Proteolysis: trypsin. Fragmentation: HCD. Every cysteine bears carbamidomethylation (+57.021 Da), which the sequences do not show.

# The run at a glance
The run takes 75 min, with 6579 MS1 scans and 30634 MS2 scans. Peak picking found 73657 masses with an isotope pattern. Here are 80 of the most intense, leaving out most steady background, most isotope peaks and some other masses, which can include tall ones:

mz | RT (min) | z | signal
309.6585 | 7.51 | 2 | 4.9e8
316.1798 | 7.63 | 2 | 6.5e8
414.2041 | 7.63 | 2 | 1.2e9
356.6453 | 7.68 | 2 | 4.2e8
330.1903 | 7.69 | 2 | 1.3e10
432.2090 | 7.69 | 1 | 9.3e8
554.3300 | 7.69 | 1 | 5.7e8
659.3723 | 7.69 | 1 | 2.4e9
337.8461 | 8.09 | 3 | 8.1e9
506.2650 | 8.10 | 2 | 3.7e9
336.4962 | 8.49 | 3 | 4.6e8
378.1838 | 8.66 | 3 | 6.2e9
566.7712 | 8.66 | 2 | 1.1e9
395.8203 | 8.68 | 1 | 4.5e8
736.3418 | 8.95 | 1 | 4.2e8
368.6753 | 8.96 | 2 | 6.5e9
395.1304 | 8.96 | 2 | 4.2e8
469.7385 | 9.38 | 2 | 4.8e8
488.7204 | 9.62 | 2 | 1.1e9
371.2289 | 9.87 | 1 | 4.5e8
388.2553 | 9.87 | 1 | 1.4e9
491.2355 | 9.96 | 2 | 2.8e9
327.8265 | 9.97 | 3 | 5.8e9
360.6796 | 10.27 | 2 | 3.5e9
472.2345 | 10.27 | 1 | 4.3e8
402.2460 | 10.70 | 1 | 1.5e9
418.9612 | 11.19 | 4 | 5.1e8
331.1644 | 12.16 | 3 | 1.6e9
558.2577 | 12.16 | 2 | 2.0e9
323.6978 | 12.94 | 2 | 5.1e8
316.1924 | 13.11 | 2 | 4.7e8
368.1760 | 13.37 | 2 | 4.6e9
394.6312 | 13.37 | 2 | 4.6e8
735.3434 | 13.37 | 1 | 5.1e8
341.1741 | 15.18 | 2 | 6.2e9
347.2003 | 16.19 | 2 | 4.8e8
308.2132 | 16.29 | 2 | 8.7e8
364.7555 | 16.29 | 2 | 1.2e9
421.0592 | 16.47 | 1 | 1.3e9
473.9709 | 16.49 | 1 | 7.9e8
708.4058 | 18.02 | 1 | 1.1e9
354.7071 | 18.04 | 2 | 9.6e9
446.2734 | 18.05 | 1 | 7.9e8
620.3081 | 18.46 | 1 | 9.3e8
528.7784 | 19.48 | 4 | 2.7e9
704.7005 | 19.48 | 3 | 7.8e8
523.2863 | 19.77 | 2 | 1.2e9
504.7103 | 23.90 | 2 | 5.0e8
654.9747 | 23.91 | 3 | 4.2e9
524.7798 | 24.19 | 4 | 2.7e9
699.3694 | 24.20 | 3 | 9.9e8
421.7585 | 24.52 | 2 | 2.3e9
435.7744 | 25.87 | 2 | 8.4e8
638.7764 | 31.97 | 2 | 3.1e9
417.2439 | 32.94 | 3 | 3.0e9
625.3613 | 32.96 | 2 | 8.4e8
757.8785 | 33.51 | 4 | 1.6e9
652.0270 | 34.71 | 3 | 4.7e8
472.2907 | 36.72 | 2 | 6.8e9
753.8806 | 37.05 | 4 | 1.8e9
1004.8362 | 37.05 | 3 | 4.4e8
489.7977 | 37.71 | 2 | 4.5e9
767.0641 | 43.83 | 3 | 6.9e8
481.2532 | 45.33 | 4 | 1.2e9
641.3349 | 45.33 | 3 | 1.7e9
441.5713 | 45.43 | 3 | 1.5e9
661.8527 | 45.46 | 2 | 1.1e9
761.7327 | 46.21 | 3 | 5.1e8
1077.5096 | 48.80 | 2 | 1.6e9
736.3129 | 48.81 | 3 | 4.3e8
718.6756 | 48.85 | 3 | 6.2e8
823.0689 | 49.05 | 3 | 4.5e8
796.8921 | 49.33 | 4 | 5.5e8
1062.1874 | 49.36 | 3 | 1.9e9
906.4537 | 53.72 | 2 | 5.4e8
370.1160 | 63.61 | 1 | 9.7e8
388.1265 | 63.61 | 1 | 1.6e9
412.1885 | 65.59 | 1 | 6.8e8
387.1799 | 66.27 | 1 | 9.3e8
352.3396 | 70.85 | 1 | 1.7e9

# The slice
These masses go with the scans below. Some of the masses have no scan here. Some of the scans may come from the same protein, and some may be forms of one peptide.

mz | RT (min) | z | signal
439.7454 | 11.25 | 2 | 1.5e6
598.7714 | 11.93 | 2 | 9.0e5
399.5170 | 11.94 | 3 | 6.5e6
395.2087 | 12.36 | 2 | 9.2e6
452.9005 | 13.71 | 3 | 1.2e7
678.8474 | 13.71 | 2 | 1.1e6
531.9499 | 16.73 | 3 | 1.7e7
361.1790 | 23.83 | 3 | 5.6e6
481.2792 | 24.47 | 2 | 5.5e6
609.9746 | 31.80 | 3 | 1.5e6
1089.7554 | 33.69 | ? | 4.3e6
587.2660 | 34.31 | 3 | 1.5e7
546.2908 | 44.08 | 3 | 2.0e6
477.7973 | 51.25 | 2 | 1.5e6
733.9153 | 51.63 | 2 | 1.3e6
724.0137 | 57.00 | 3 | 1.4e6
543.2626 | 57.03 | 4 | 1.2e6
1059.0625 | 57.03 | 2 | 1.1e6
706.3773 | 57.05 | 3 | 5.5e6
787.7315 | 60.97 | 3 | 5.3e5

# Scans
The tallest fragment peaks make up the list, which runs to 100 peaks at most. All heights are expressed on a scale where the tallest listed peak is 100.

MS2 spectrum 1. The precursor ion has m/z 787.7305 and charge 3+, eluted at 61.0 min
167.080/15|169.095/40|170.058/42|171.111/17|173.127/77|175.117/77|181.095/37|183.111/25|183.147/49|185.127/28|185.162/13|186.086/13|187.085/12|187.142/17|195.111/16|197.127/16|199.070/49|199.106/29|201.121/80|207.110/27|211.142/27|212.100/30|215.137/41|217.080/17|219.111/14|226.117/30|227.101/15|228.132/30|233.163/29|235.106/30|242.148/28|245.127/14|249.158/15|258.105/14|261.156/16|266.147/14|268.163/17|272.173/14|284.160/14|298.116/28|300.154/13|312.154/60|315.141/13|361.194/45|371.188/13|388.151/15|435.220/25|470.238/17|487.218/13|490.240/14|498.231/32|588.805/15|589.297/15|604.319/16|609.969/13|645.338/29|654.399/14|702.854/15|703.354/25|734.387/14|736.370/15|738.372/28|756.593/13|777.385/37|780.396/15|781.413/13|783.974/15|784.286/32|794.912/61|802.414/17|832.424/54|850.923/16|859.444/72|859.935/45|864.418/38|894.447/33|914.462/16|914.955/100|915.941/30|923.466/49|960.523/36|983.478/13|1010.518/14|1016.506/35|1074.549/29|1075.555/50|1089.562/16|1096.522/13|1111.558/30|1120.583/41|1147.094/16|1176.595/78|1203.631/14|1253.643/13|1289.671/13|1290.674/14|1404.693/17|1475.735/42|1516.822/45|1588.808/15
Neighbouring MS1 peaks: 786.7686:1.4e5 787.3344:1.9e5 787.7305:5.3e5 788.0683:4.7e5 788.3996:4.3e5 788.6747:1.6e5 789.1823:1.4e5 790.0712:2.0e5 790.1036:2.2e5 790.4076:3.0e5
Fragment assignments: 914.955 y15-NH3++, 1176.595 y9+, 175.117 y1+, 859.444 y14++, 794.912 y13++, 312.154 b3-H2O+, 832.424 y6+, 1075.555 y8+, 199.070 b2-H2O+, 923.466 y15++, 361.194 y2+, 1475.735 y12+, 960.523 y7+, 1016.506 y16++, 498.231 b4-H2O+, 645.338 y10++, 738.372 y12++, 703.354 y11++ isotope, 217.080 b2+, 1404.693 y11+, 914.462 y15-H2O++, 850.923 y14-NH3++, 702.854 y11++, 1588.808 y13+, 588.805 y9++, 1290.674 y10+ isotope, 490.240 y3+, 1289.671 y10+, 371.188 int(QEL), 300.154 int(LAD)
Match: ESLWQELADITDKTQLEWR [confident, 99%]

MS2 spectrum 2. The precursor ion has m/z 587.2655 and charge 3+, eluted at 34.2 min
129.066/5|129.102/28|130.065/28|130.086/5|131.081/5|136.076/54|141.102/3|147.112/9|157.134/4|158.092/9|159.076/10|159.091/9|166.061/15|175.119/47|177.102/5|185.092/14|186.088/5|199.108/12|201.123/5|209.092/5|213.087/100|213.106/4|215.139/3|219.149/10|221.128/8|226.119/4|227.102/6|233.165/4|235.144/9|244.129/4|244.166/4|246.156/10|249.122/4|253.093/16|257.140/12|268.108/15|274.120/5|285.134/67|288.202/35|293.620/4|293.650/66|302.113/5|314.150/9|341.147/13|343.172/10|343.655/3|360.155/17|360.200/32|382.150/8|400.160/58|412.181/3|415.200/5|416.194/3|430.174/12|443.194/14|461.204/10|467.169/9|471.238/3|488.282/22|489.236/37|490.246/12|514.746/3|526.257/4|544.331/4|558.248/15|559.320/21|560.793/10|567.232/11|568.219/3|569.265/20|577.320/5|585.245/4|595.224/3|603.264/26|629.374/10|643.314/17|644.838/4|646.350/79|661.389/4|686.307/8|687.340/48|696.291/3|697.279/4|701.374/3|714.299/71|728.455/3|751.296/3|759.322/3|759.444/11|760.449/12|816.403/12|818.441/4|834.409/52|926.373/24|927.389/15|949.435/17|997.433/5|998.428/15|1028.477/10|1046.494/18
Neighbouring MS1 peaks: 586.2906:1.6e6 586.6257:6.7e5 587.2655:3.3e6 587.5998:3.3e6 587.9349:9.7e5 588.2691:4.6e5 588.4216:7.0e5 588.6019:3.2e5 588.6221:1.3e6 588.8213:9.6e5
Fragment assignments: none
Match: no peptide assigned

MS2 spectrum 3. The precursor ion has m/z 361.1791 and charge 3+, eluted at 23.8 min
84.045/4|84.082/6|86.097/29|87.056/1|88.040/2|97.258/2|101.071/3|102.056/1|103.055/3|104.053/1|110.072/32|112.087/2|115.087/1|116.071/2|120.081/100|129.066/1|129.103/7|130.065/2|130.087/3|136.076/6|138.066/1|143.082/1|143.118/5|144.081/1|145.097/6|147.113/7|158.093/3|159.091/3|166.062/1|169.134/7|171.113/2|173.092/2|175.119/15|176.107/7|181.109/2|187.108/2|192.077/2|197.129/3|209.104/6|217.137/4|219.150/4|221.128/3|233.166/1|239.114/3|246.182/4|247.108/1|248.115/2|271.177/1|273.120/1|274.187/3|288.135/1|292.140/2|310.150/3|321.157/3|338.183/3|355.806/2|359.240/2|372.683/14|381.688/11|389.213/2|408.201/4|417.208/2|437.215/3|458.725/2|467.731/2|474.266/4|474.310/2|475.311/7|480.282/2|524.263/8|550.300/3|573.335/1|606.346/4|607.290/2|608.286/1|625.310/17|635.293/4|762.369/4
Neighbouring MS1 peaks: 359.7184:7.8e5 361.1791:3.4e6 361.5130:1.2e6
Fragment assignments: 120.081 imm. F, 110.072 imm. H, 625.310 y4+, 175.119 y1+, 381.688 y5++, 524.263 y3+, 145.097 int(TA-CO), 136.076 imm. Y, 209.104 int(AH), 408.201 y6-H2O++, 762.369 y5+, 338.183 y2+, 221.128 a2+, 158.093 y1-NH3+, 159.091 imm. W, 310.150 int(TAH), 239.114 int(HT), 321.157 y2-NH3+, 112.087 imm. R-NH3, 181.109 int(AH-CO), 467.731 y7++, 292.140 int(TAH-H2O), 417.208 y6++, 173.092 int(TA), 458.725 y7-H2O++, 608.286 y4-NH3+, 288.135 int(TW)
Match: FTAHTWYR [confident, 99%]

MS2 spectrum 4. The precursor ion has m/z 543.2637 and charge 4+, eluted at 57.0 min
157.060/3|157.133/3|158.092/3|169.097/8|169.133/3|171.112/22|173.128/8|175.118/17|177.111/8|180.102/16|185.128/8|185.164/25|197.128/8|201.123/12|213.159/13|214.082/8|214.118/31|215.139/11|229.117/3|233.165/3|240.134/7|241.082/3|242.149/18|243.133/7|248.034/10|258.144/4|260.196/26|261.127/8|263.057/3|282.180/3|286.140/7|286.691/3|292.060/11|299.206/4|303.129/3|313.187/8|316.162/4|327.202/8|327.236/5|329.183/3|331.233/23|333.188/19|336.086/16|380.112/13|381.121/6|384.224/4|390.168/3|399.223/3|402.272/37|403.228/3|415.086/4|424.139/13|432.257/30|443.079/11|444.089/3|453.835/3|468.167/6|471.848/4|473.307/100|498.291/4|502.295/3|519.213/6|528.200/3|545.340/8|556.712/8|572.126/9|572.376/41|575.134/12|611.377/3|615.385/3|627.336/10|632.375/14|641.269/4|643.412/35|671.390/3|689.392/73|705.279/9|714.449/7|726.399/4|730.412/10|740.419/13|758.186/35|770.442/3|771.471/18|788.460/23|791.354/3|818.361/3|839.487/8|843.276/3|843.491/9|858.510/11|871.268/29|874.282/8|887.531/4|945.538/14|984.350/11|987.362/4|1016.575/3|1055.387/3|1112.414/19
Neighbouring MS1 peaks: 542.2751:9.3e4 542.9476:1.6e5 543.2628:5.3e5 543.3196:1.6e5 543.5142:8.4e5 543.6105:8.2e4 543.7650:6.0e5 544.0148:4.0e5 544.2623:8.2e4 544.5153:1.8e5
Fragment assignments: 473.307 y5+, 572.376 y6+, 402.272 y4+, 643.412 y7+, 758.186 b6+, 214.118 int(AAA), 871.268 b7+, 260.196 y2+, 331.233 y3+, 1112.414 b10+, 242.149 int(LAG), 771.471 y9+, 945.538 y11+, 984.350 b8+, 443.079 b3+, 858.510 y10+, 572.126 b4+, 313.187 int(AAVA), 261.127 b2+, 197.128 b2-CH4SO+, 327.202 int(AAAL), 240.134 int(GIS-H2O), 714.449 y8+, 258.144 int(GIS), 415.086 a3+, 286.691 y6++, 843.276 a7+, 329.183 int(AGIS), 303.129 int(SSGA), 1055.387 b9+
Match: LM[+15.9949]EEEGILAGISSGAAVAAALK plus an iron(III) ion in place of three protons (+52.911 Da), site not determined [probable, 90%]

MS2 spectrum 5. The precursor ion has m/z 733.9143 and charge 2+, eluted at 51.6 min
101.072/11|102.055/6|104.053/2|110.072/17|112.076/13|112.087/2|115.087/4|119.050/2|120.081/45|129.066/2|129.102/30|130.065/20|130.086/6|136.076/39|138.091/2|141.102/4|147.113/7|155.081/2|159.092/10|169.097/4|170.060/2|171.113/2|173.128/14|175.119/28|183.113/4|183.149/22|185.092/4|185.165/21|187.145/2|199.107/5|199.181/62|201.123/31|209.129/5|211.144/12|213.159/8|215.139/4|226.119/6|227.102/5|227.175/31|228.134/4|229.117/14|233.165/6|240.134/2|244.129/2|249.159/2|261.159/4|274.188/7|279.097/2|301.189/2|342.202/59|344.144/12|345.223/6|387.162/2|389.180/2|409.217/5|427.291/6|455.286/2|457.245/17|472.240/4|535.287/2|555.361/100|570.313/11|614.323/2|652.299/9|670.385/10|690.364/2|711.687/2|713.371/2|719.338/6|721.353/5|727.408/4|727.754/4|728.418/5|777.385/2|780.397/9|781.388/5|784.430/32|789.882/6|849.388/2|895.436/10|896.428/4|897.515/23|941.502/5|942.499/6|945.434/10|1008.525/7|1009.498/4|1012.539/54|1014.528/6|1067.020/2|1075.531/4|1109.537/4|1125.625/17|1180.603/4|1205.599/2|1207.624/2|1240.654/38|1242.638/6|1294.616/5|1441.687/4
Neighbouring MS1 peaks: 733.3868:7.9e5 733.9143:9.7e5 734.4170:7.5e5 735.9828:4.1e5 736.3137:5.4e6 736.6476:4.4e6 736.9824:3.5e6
Fragment assignments: 555.361 y5+, 199.181 a2+, 342.202 b3+, 1012.539 y9+, 1240.654 y11+, 784.430 y7+, 227.175 b2+, 201.123 int(LD-CO), 175.119 y1+, 897.515 y8+, 183.149 int(PL-CO), 1125.625 y10+, 229.117 int(LD), 344.144 int(DID), 211.144 int(PL), 570.313 b5+, 670.385 y6+, 895.436 b8-NH3+, 274.188 y2+, 427.291 a4+, 345.223 y3+, 228.134 int(LN), 171.113 int(AV), 455.286 b4+, 112.087 imm. R-NH3
Match: LLDIDLNDPLAVR [confident, 99%]

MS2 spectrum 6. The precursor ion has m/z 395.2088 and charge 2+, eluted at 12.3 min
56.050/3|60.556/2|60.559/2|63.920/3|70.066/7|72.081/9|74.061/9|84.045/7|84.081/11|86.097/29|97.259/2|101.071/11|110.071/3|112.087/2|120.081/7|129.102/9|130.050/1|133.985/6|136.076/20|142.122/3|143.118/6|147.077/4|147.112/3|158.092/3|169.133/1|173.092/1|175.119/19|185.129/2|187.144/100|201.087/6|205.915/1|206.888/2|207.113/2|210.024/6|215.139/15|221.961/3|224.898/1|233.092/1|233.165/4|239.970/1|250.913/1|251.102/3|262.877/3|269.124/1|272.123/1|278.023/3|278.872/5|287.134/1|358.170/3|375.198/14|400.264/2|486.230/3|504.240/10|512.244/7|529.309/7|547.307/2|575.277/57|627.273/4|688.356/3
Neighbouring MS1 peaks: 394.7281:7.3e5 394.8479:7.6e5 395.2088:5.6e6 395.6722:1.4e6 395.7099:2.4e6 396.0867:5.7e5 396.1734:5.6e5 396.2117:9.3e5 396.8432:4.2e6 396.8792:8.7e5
Fragment assignments: 187.144 a2+, 575.277 y5+, 86.097 imm. L/I, 175.119 y1+, 215.139 b2+, 375.198 y3+, 504.240 y4+, 74.061 a1+, 84.045 imm. E-H2O, 201.087 int(AE), 358.170 y3-NH3+, 486.230 y4-H2O+, 688.356 y6+, 158.092 y1-NH3+, 112.087 imm. R-NH3, 185.129 int(LA), 287.134 y2-NH3+, 272.123 int(AEA), 173.092 int(AE-CO)
Match: TLAEAER [confident, 99%]

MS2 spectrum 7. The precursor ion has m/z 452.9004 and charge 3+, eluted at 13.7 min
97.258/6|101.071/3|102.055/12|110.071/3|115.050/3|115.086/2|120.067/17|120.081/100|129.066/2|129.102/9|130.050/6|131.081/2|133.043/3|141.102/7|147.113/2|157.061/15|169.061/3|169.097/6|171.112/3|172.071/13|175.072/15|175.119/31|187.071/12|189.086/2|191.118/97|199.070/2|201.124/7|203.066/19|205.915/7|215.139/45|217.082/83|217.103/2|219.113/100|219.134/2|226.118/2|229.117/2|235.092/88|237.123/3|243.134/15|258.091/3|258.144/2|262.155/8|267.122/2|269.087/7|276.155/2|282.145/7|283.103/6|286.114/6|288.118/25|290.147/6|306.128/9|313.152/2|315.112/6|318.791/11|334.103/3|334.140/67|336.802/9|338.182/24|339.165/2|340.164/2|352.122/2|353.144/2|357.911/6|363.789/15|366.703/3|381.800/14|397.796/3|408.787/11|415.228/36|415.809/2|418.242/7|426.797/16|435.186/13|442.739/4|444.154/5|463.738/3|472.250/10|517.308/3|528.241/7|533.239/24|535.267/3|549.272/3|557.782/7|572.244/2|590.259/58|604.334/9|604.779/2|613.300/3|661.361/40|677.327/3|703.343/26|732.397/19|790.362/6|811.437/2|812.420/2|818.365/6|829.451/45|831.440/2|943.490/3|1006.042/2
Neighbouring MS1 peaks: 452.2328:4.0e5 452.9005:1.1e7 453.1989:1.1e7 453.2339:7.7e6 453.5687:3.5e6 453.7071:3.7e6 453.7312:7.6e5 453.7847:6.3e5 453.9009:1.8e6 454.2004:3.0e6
Fragment assignments: 215.139 a2+, 829.451 y8+, 661.361 y6+, 415.228 y8++, 175.119 y1+, 732.397 y7+, 243.134 b2+, 102.055 imm. E, 472.250 y9++, 604.334 y5+, 528.241 b5+, 557.782 y11++, 282.145 b3-H2O+, 418.242 y3+, 286.114 int(GNN), 290.147 y2+, 943.490 y9+, 613.300 y12-H2O++, 517.308 y4+, 463.738 y9-NH3++, 366.703 y7++, 549.272 y11-NH3++, 812.420 y8-NH3+, 313.152 int(PAGS), 811.437 y8-H2O+, 226.118 int(PAG)
Match: LEGNNPAGSVKDR [confident, 99%]

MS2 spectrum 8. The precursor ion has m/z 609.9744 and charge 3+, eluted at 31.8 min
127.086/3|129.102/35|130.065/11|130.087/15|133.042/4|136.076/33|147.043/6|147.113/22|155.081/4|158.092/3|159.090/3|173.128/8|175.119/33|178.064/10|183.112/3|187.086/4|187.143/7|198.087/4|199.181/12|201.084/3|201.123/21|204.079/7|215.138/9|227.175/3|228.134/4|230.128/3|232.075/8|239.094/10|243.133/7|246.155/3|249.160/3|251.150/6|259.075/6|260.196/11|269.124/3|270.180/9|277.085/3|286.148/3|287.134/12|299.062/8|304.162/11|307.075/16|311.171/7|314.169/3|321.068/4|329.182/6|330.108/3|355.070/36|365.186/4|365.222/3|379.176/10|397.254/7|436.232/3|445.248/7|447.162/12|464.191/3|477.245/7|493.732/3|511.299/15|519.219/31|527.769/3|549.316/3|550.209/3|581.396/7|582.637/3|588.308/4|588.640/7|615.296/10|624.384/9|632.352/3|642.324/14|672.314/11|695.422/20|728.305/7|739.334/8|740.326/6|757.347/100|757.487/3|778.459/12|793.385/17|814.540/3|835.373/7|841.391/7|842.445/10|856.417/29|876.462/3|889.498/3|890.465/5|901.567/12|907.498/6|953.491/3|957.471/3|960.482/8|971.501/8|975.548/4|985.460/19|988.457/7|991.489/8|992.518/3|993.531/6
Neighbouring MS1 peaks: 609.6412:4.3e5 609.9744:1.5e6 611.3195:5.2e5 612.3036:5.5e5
Fragment assignments: 757.347 b7+, 129.102 y1-H2O+, 856.417 b8+, 147.113 y1+, 695.422 y6+, 985.460 b9+, 511.299 y4+, 130.087 y1-NH3+, 642.324 b6+, 778.459 y7-CH4SO+, 260.196 y2+, 379.176 b7++, 842.445 y7+, 624.384 y5+, 739.334 b7-H2O+, 971.501 y8+, 397.254 y3+, 588.640 p-CH4SO+++ isotope, 477.245 y8-H2O++, 907.498 y8-CH4SO+, 740.326 b7-NH3+, 588.308 p-CH4SO+++, 436.232 int(ALNH), 953.491 y8-H2O+
Match: RPVSSDDVEM[+15.9949]ALNHIK as its M+1 isotope [confident, 99%]

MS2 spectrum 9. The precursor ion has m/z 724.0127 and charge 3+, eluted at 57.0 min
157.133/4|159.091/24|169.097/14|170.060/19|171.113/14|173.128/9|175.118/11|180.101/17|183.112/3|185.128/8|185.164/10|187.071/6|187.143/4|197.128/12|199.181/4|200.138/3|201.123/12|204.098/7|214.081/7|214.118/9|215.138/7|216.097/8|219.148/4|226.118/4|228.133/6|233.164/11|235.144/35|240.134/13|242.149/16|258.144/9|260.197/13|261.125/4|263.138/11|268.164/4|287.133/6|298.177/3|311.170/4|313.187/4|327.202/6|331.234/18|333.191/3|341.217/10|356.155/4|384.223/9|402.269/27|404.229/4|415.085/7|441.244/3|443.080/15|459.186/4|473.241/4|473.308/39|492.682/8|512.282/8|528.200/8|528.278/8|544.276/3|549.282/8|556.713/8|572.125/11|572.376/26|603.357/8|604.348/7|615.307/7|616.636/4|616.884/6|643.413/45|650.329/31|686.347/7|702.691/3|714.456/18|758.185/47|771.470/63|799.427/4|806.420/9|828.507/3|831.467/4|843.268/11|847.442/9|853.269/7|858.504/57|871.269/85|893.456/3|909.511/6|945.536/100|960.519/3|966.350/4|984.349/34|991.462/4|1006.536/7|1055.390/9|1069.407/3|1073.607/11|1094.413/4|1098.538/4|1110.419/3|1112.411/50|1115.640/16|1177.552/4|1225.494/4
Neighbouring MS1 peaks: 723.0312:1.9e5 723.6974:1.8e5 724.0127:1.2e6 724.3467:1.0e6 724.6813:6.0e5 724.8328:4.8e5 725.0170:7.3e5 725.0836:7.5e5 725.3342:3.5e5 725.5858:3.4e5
The same neutral mass as scan 4, in a different charge state and at about the same time. Shared peaks include scan 4's y4+, y5+, y6+, y7+, y8+, y9+, y10+ and y11+.
Fragment assignments: 945.536 y11+, 871.269 b7+, 771.470 y9+, 858.504 y10+, 1112.411 b10+, 758.185 b6+, 643.413 y7+, 473.308 y5+, 984.349 b8+, 402.269 y4+, 572.376 y6+, 331.234 y3+, 714.456 y8+, 242.149 int(LAG), 1115.640 y13+, 443.080 b3+, 171.113 int(GI), 260.197 y2+, 240.134 int(GIS-H2O), 201.123 int(IS), 197.128 b2-CH4SO+, 572.125 b4+, 258.144 int(GIS), 214.118 int(AAA), 1055.390 b9+, 173.128 int(IS-CO), 185.128 int(LA), 216.097 int(SGA), 415.085 a3+, 287.133 int(SGAA), 327.202 int(AAAL), 187.071 int(EG), 157.133 int(LA-CO), 1225.494 b11+, 313.187 int(AAVA), 966.350 b8-H2O+, 261.125 b2+, 183.112 int(IS-H2O)
Match: LM[+15.9949]EEEGILAGISSGAAVAAALK and an iron(III) ion in place of three protons (+52.911 Da), position not fixed by the fragments [probable, 90%]

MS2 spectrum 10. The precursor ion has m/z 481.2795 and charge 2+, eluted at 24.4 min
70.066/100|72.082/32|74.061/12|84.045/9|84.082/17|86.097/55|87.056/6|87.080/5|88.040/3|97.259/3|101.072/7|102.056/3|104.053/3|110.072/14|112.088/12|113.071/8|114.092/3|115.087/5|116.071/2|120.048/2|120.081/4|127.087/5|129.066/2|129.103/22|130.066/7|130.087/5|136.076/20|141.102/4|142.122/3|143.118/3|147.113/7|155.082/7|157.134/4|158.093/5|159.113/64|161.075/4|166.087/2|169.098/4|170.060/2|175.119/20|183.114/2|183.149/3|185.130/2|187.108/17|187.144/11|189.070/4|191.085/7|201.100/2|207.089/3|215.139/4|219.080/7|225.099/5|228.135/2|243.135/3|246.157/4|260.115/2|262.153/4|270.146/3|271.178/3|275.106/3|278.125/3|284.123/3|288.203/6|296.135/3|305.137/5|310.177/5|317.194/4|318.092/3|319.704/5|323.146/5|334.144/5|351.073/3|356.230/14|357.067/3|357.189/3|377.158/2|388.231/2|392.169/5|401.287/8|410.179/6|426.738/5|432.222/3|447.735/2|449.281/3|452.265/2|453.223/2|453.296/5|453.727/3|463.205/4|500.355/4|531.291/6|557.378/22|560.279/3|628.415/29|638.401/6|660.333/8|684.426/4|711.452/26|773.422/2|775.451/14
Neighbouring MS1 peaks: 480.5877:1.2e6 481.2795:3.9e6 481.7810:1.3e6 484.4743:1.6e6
Fragment assignments: 159.113 a2+, 86.097 imm. L/I, 72.082 imm. V, 628.415 y6+, 711.452 y7-CH4SO+, 557.378 y5+, 175.119 y1+, 187.108 b2+, 775.451 y7+, 356.230 y7-CH4SO++, 112.088 imm. R-NH3, 401.287 y3+, 288.203 y2+, 334.144 b3+, 158.093 y1-NH3+, 169.098 b2-H2O+, 500.355 y4+, 449.281 p-CH4SO++, 271.178 y2-NH3+, 104.053 imm. M, 270.146 b3-CH4SO+, 228.135 int(AGV), 388.231 y7++
Match: SVM[+15.9949]AGVIIR [confident, 99%]

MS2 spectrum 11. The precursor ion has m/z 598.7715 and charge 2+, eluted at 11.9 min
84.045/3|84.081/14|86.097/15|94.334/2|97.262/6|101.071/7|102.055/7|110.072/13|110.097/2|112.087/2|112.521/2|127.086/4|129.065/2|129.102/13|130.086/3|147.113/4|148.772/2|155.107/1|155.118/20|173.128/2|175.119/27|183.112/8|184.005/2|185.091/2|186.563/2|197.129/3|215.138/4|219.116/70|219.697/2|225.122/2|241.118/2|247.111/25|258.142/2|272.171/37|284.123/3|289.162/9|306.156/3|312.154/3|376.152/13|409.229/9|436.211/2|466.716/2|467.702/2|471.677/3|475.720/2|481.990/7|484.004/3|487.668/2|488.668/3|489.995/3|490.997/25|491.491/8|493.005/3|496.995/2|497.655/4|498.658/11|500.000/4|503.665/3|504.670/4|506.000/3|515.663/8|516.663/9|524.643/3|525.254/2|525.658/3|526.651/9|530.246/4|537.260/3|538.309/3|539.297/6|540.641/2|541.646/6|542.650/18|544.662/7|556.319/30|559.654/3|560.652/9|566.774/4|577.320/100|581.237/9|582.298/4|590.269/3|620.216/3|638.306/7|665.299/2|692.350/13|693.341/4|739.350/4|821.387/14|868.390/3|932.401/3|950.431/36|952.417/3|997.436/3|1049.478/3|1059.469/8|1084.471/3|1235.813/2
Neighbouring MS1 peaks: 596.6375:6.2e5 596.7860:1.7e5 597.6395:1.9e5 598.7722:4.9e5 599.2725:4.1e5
Fragment assignments: 577.320 y5+, 219.116 a2+, 272.171 y2+, 950.431 y8+, 175.119 y1+, 247.111 b2+, 821.387 y7+, 376.152 b3+, 110.072 imm. H, 692.350 y6+, 409.229 y3+, 289.162 y5++, 183.112 b2-CH4SO+, 102.055 imm. E, 566.774 p-CH4SO++, 84.045 imm. E-H2O, 312.154 b3-CH4SO+, 306.156 int(PAH), 620.216 b5+, 284.123 int(DPA), 112.087 imm. R-NH3, 475.720 y8++, 525.254 y9++, 466.716 y8-H2O++
Match: M[+15.9949]VEEDPAHPR [confident, 99%]

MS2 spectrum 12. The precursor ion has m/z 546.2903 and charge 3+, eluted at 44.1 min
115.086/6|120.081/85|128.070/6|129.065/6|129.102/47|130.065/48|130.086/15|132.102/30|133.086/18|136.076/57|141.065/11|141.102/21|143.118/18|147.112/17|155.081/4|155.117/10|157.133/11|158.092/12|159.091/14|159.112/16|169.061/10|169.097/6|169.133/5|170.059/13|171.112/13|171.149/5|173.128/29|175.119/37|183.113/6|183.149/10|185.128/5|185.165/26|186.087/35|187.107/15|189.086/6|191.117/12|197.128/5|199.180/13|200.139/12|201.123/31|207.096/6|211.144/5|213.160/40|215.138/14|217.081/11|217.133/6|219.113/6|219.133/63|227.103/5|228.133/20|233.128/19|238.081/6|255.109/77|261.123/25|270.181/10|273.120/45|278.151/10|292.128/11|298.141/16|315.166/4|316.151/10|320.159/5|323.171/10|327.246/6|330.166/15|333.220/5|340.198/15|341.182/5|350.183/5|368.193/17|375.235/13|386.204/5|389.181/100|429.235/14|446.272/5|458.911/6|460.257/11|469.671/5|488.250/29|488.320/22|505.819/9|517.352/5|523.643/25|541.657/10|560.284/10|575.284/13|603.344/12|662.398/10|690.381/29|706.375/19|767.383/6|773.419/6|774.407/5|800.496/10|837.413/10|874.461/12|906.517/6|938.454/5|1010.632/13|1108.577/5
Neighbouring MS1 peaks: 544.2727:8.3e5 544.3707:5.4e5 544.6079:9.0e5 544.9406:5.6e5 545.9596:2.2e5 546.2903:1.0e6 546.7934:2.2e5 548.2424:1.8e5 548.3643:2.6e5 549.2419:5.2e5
Fragment assignments: 175.119 y1+, 690.381 y6+, 488.320 y4+, 298.141 b3-H2O+, 159.112 a2+, 187.107 b2+, 429.235 b4+, 375.235 y3+, 603.344 y5+, 874.461 y8-CH4SO+, 158.092 y1-NH3+, 837.413 y7+, 316.151 b3+, 773.419 y7-CH4SO+, 169.097 b2-H2O+, 1108.577 y10+, 938.454 y8+
Match: VSELVGLTM[+15.9949]SDISLR as its M+1 isotope [probable, 90%]

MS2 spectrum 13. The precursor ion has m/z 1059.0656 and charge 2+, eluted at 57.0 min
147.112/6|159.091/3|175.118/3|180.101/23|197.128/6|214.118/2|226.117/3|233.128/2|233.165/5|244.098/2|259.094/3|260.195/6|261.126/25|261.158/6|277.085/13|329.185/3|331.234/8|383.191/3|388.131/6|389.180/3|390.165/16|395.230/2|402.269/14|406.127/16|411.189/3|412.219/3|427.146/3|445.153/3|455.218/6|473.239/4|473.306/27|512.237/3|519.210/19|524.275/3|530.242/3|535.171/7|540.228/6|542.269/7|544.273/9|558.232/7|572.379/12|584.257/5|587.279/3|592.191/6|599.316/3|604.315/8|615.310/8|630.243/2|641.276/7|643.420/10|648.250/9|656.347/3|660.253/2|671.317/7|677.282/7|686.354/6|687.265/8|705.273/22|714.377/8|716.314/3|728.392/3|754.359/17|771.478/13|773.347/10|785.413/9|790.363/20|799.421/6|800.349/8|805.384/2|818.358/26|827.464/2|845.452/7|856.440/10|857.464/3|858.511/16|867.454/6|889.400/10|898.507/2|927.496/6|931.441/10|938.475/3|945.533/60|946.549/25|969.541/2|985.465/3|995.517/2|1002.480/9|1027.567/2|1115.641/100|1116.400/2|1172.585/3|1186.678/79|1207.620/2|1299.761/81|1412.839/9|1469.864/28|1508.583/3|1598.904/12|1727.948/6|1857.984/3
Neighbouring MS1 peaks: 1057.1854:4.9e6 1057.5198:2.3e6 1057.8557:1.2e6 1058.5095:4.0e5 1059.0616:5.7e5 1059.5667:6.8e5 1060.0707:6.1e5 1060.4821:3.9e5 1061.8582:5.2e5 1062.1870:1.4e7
Against scan 9, this peptide measures about 52.90 Da lighter. Shared peaks include that scan's y3+, y4+, y5+, y6+, y9+, y10+, y11+ and y13+. Shifted by that mass: scan 9's b6+ to 705.273, b7+ to 818.358, b8+ to 931.441, b9+ to 1002.480, b11+ to 1172.585.
Fragment assignments: 1115.641 y13+, 1299.761 y15+, 1186.678 y14+, 945.533 y11+, 1469.864 y17+, 473.306 y5+, 818.358 b7+, 261.126 b2+, 705.273 b6+, 790.363 a7+, 519.210 b4+, 754.359 b7-CH4SO+, 390.165 b3+, 406.127 int(M[+15.9949]EE), 858.511 y10+, 402.269 y4+, 771.478 y9+, 277.085 int(M[+15.9949]E), 572.379 y6+, 1598.904 y18+, 931.441 b8+, 648.250 b5+, 1412.839 y16+, 1002.480 b9+, 800.349 b7-H2O+, 687.265 b6-H2O+, 331.234 y3+, 535.171 int(M[+15.9949]EEE), 677.282 a6+, 641.276 b6-CH4SO+, 1727.948 y19+, 260.195 y2+, 388.131 int(EEE), 147.112 y1+, 197.128 b2-CH4SO+, 584.257 b5-CH4SO+, 445.153 int(EEEG), 938.475 b9-CH4SO+, 1172.585 b11+, 259.094 int(EE), 233.128 a2+, 214.118 int(AAA), 630.243 b5-H2O+
Match: LM[+15.9949]EEEGILAGISSGAAVAAALK [confident, 99%]

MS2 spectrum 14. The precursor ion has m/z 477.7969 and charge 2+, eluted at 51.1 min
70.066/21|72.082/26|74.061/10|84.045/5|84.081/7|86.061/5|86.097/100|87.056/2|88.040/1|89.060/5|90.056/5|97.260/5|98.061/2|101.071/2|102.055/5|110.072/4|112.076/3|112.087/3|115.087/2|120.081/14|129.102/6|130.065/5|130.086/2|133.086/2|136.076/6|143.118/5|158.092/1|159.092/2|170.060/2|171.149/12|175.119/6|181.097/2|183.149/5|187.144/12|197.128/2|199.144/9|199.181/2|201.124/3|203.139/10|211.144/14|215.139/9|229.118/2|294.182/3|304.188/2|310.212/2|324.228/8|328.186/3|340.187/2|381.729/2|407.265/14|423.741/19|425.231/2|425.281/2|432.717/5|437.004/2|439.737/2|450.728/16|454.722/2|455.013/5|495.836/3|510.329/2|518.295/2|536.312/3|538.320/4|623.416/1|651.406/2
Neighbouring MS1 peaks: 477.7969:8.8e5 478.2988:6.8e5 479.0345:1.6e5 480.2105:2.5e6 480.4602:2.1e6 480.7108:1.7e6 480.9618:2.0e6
Fragment assignments: 86.097 imm. L/I, 72.082 imm. V, 70.066 imm. P, 211.144 int(PL), 171.149 a2+, 187.144 int(IT-CO), 203.139 y2+, 74.061 imm. T, 199.144 b2+, 215.139 int(IT), 324.228 int(PLI), 84.045 imm. E-H2O, 102.055 imm. E, 90.056 y1+, 183.149 int(PL-CO), 538.320 b5+, 328.186 b3+, 201.124 int(VE-CO), 197.128 int(IT-H2O), 510.329 a5+, 651.406 b6+, 229.118 int(VE), 340.187 int(EPL), 304.188 y3+, 623.416 a6+
Match: VVEPLITLA [probable, 85%]

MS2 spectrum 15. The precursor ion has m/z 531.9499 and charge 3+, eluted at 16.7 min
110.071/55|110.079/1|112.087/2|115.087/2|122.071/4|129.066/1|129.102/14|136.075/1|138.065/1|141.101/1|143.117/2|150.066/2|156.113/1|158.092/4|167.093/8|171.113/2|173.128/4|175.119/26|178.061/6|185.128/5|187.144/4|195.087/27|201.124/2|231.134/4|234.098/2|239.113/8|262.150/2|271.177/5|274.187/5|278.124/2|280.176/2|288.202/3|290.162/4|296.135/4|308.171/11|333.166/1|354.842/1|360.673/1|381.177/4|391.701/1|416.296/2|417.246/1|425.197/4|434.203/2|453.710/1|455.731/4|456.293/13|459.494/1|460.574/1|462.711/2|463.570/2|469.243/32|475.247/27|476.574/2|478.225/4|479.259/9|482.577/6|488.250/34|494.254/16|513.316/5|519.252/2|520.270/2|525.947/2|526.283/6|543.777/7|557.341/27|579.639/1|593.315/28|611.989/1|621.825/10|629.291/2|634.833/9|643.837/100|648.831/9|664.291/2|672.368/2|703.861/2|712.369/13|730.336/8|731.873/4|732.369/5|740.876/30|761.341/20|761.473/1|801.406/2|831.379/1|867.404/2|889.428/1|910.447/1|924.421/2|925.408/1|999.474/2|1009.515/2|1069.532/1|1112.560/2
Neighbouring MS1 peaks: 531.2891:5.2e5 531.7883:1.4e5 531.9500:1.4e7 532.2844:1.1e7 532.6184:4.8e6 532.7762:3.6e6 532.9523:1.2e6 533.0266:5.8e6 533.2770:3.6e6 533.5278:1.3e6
Fragment assignments: none
Match: unidentified

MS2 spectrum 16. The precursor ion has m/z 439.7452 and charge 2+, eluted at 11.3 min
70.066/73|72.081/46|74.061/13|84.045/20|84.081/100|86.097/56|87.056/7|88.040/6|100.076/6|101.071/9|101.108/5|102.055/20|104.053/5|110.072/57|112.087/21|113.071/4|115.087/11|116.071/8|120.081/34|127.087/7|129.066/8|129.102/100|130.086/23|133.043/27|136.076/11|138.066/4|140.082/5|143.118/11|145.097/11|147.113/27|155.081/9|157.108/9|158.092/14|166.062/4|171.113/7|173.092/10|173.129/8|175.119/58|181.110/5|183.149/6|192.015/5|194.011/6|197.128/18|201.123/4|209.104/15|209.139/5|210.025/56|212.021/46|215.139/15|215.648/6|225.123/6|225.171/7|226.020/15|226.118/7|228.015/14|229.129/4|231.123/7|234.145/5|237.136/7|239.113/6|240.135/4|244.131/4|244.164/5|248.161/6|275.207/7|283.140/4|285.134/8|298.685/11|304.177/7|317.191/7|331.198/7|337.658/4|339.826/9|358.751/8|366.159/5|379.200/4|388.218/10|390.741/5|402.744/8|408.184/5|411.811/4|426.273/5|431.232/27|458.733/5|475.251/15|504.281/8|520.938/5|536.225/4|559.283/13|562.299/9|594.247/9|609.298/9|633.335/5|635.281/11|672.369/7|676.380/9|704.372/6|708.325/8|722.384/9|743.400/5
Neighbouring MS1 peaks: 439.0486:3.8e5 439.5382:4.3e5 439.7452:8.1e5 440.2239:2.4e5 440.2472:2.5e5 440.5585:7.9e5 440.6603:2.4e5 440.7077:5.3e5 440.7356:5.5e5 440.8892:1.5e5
Fragment assignments: 175.119 y1+, 86.097 imm. L/I, 431.232 p-NH3++, 112.087 imm. R-NH3, 84.045 imm. E-H2O, 102.055 imm. E, 158.092 y1-NH3+, 136.076 imm. Y, 722.384 y6+, 609.298 y5+, 562.299 b4+, 157.108 y1-H2O+, 676.380 a6+, 317.191 y3+, 704.372 b6+, 633.335 b5+, 229.129 y2-NH3+
Match: RIYEAAR [confident, 98%]

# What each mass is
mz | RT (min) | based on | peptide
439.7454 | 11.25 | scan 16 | RIYEAAR
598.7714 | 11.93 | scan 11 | M[+15.9949]VEEDPAHPR
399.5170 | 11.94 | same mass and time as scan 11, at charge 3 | M[+15.9949]VEEDPAHPR
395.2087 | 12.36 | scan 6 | TLAEAER
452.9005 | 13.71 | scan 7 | LEGNNPAGSVKDR
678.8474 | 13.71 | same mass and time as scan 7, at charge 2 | LEGNNPAGSVKDR
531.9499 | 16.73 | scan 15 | not assigned
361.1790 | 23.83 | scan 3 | FTAHTWYR
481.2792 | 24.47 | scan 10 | SVM[+15.9949]AGVIIR
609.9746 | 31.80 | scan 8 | RPVSSDDVEM[+15.9949]ALNHIK as its M+1 isotope
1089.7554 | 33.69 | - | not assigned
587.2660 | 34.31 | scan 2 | not assigned
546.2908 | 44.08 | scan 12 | VSELVGLTM[+15.9949]SDISLR as its M+1 isotope
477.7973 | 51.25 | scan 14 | VVEPLITLA
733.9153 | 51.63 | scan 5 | LLDIDLNDPLAVR
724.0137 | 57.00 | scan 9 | LM[+15.9949]EEEGILAGISSGAAVAAALK and an iron(III) ion in place of three protons (+52.911 Da), position not fixed by the fragments
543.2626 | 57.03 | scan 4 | LM[+15.9949]EEEGILAGISSGAAVAAALK with an iron(III) ion in place of three protons (+52.911 Da) (unlocalised)
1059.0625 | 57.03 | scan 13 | LM[+15.9949]EEEGILAGISSGAAVAAALK
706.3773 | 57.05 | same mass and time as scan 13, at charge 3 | LM[+15.9949]EEEGILAGISSGAAVAAALK
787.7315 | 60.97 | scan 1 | ESLWQELADITDKTQLEWR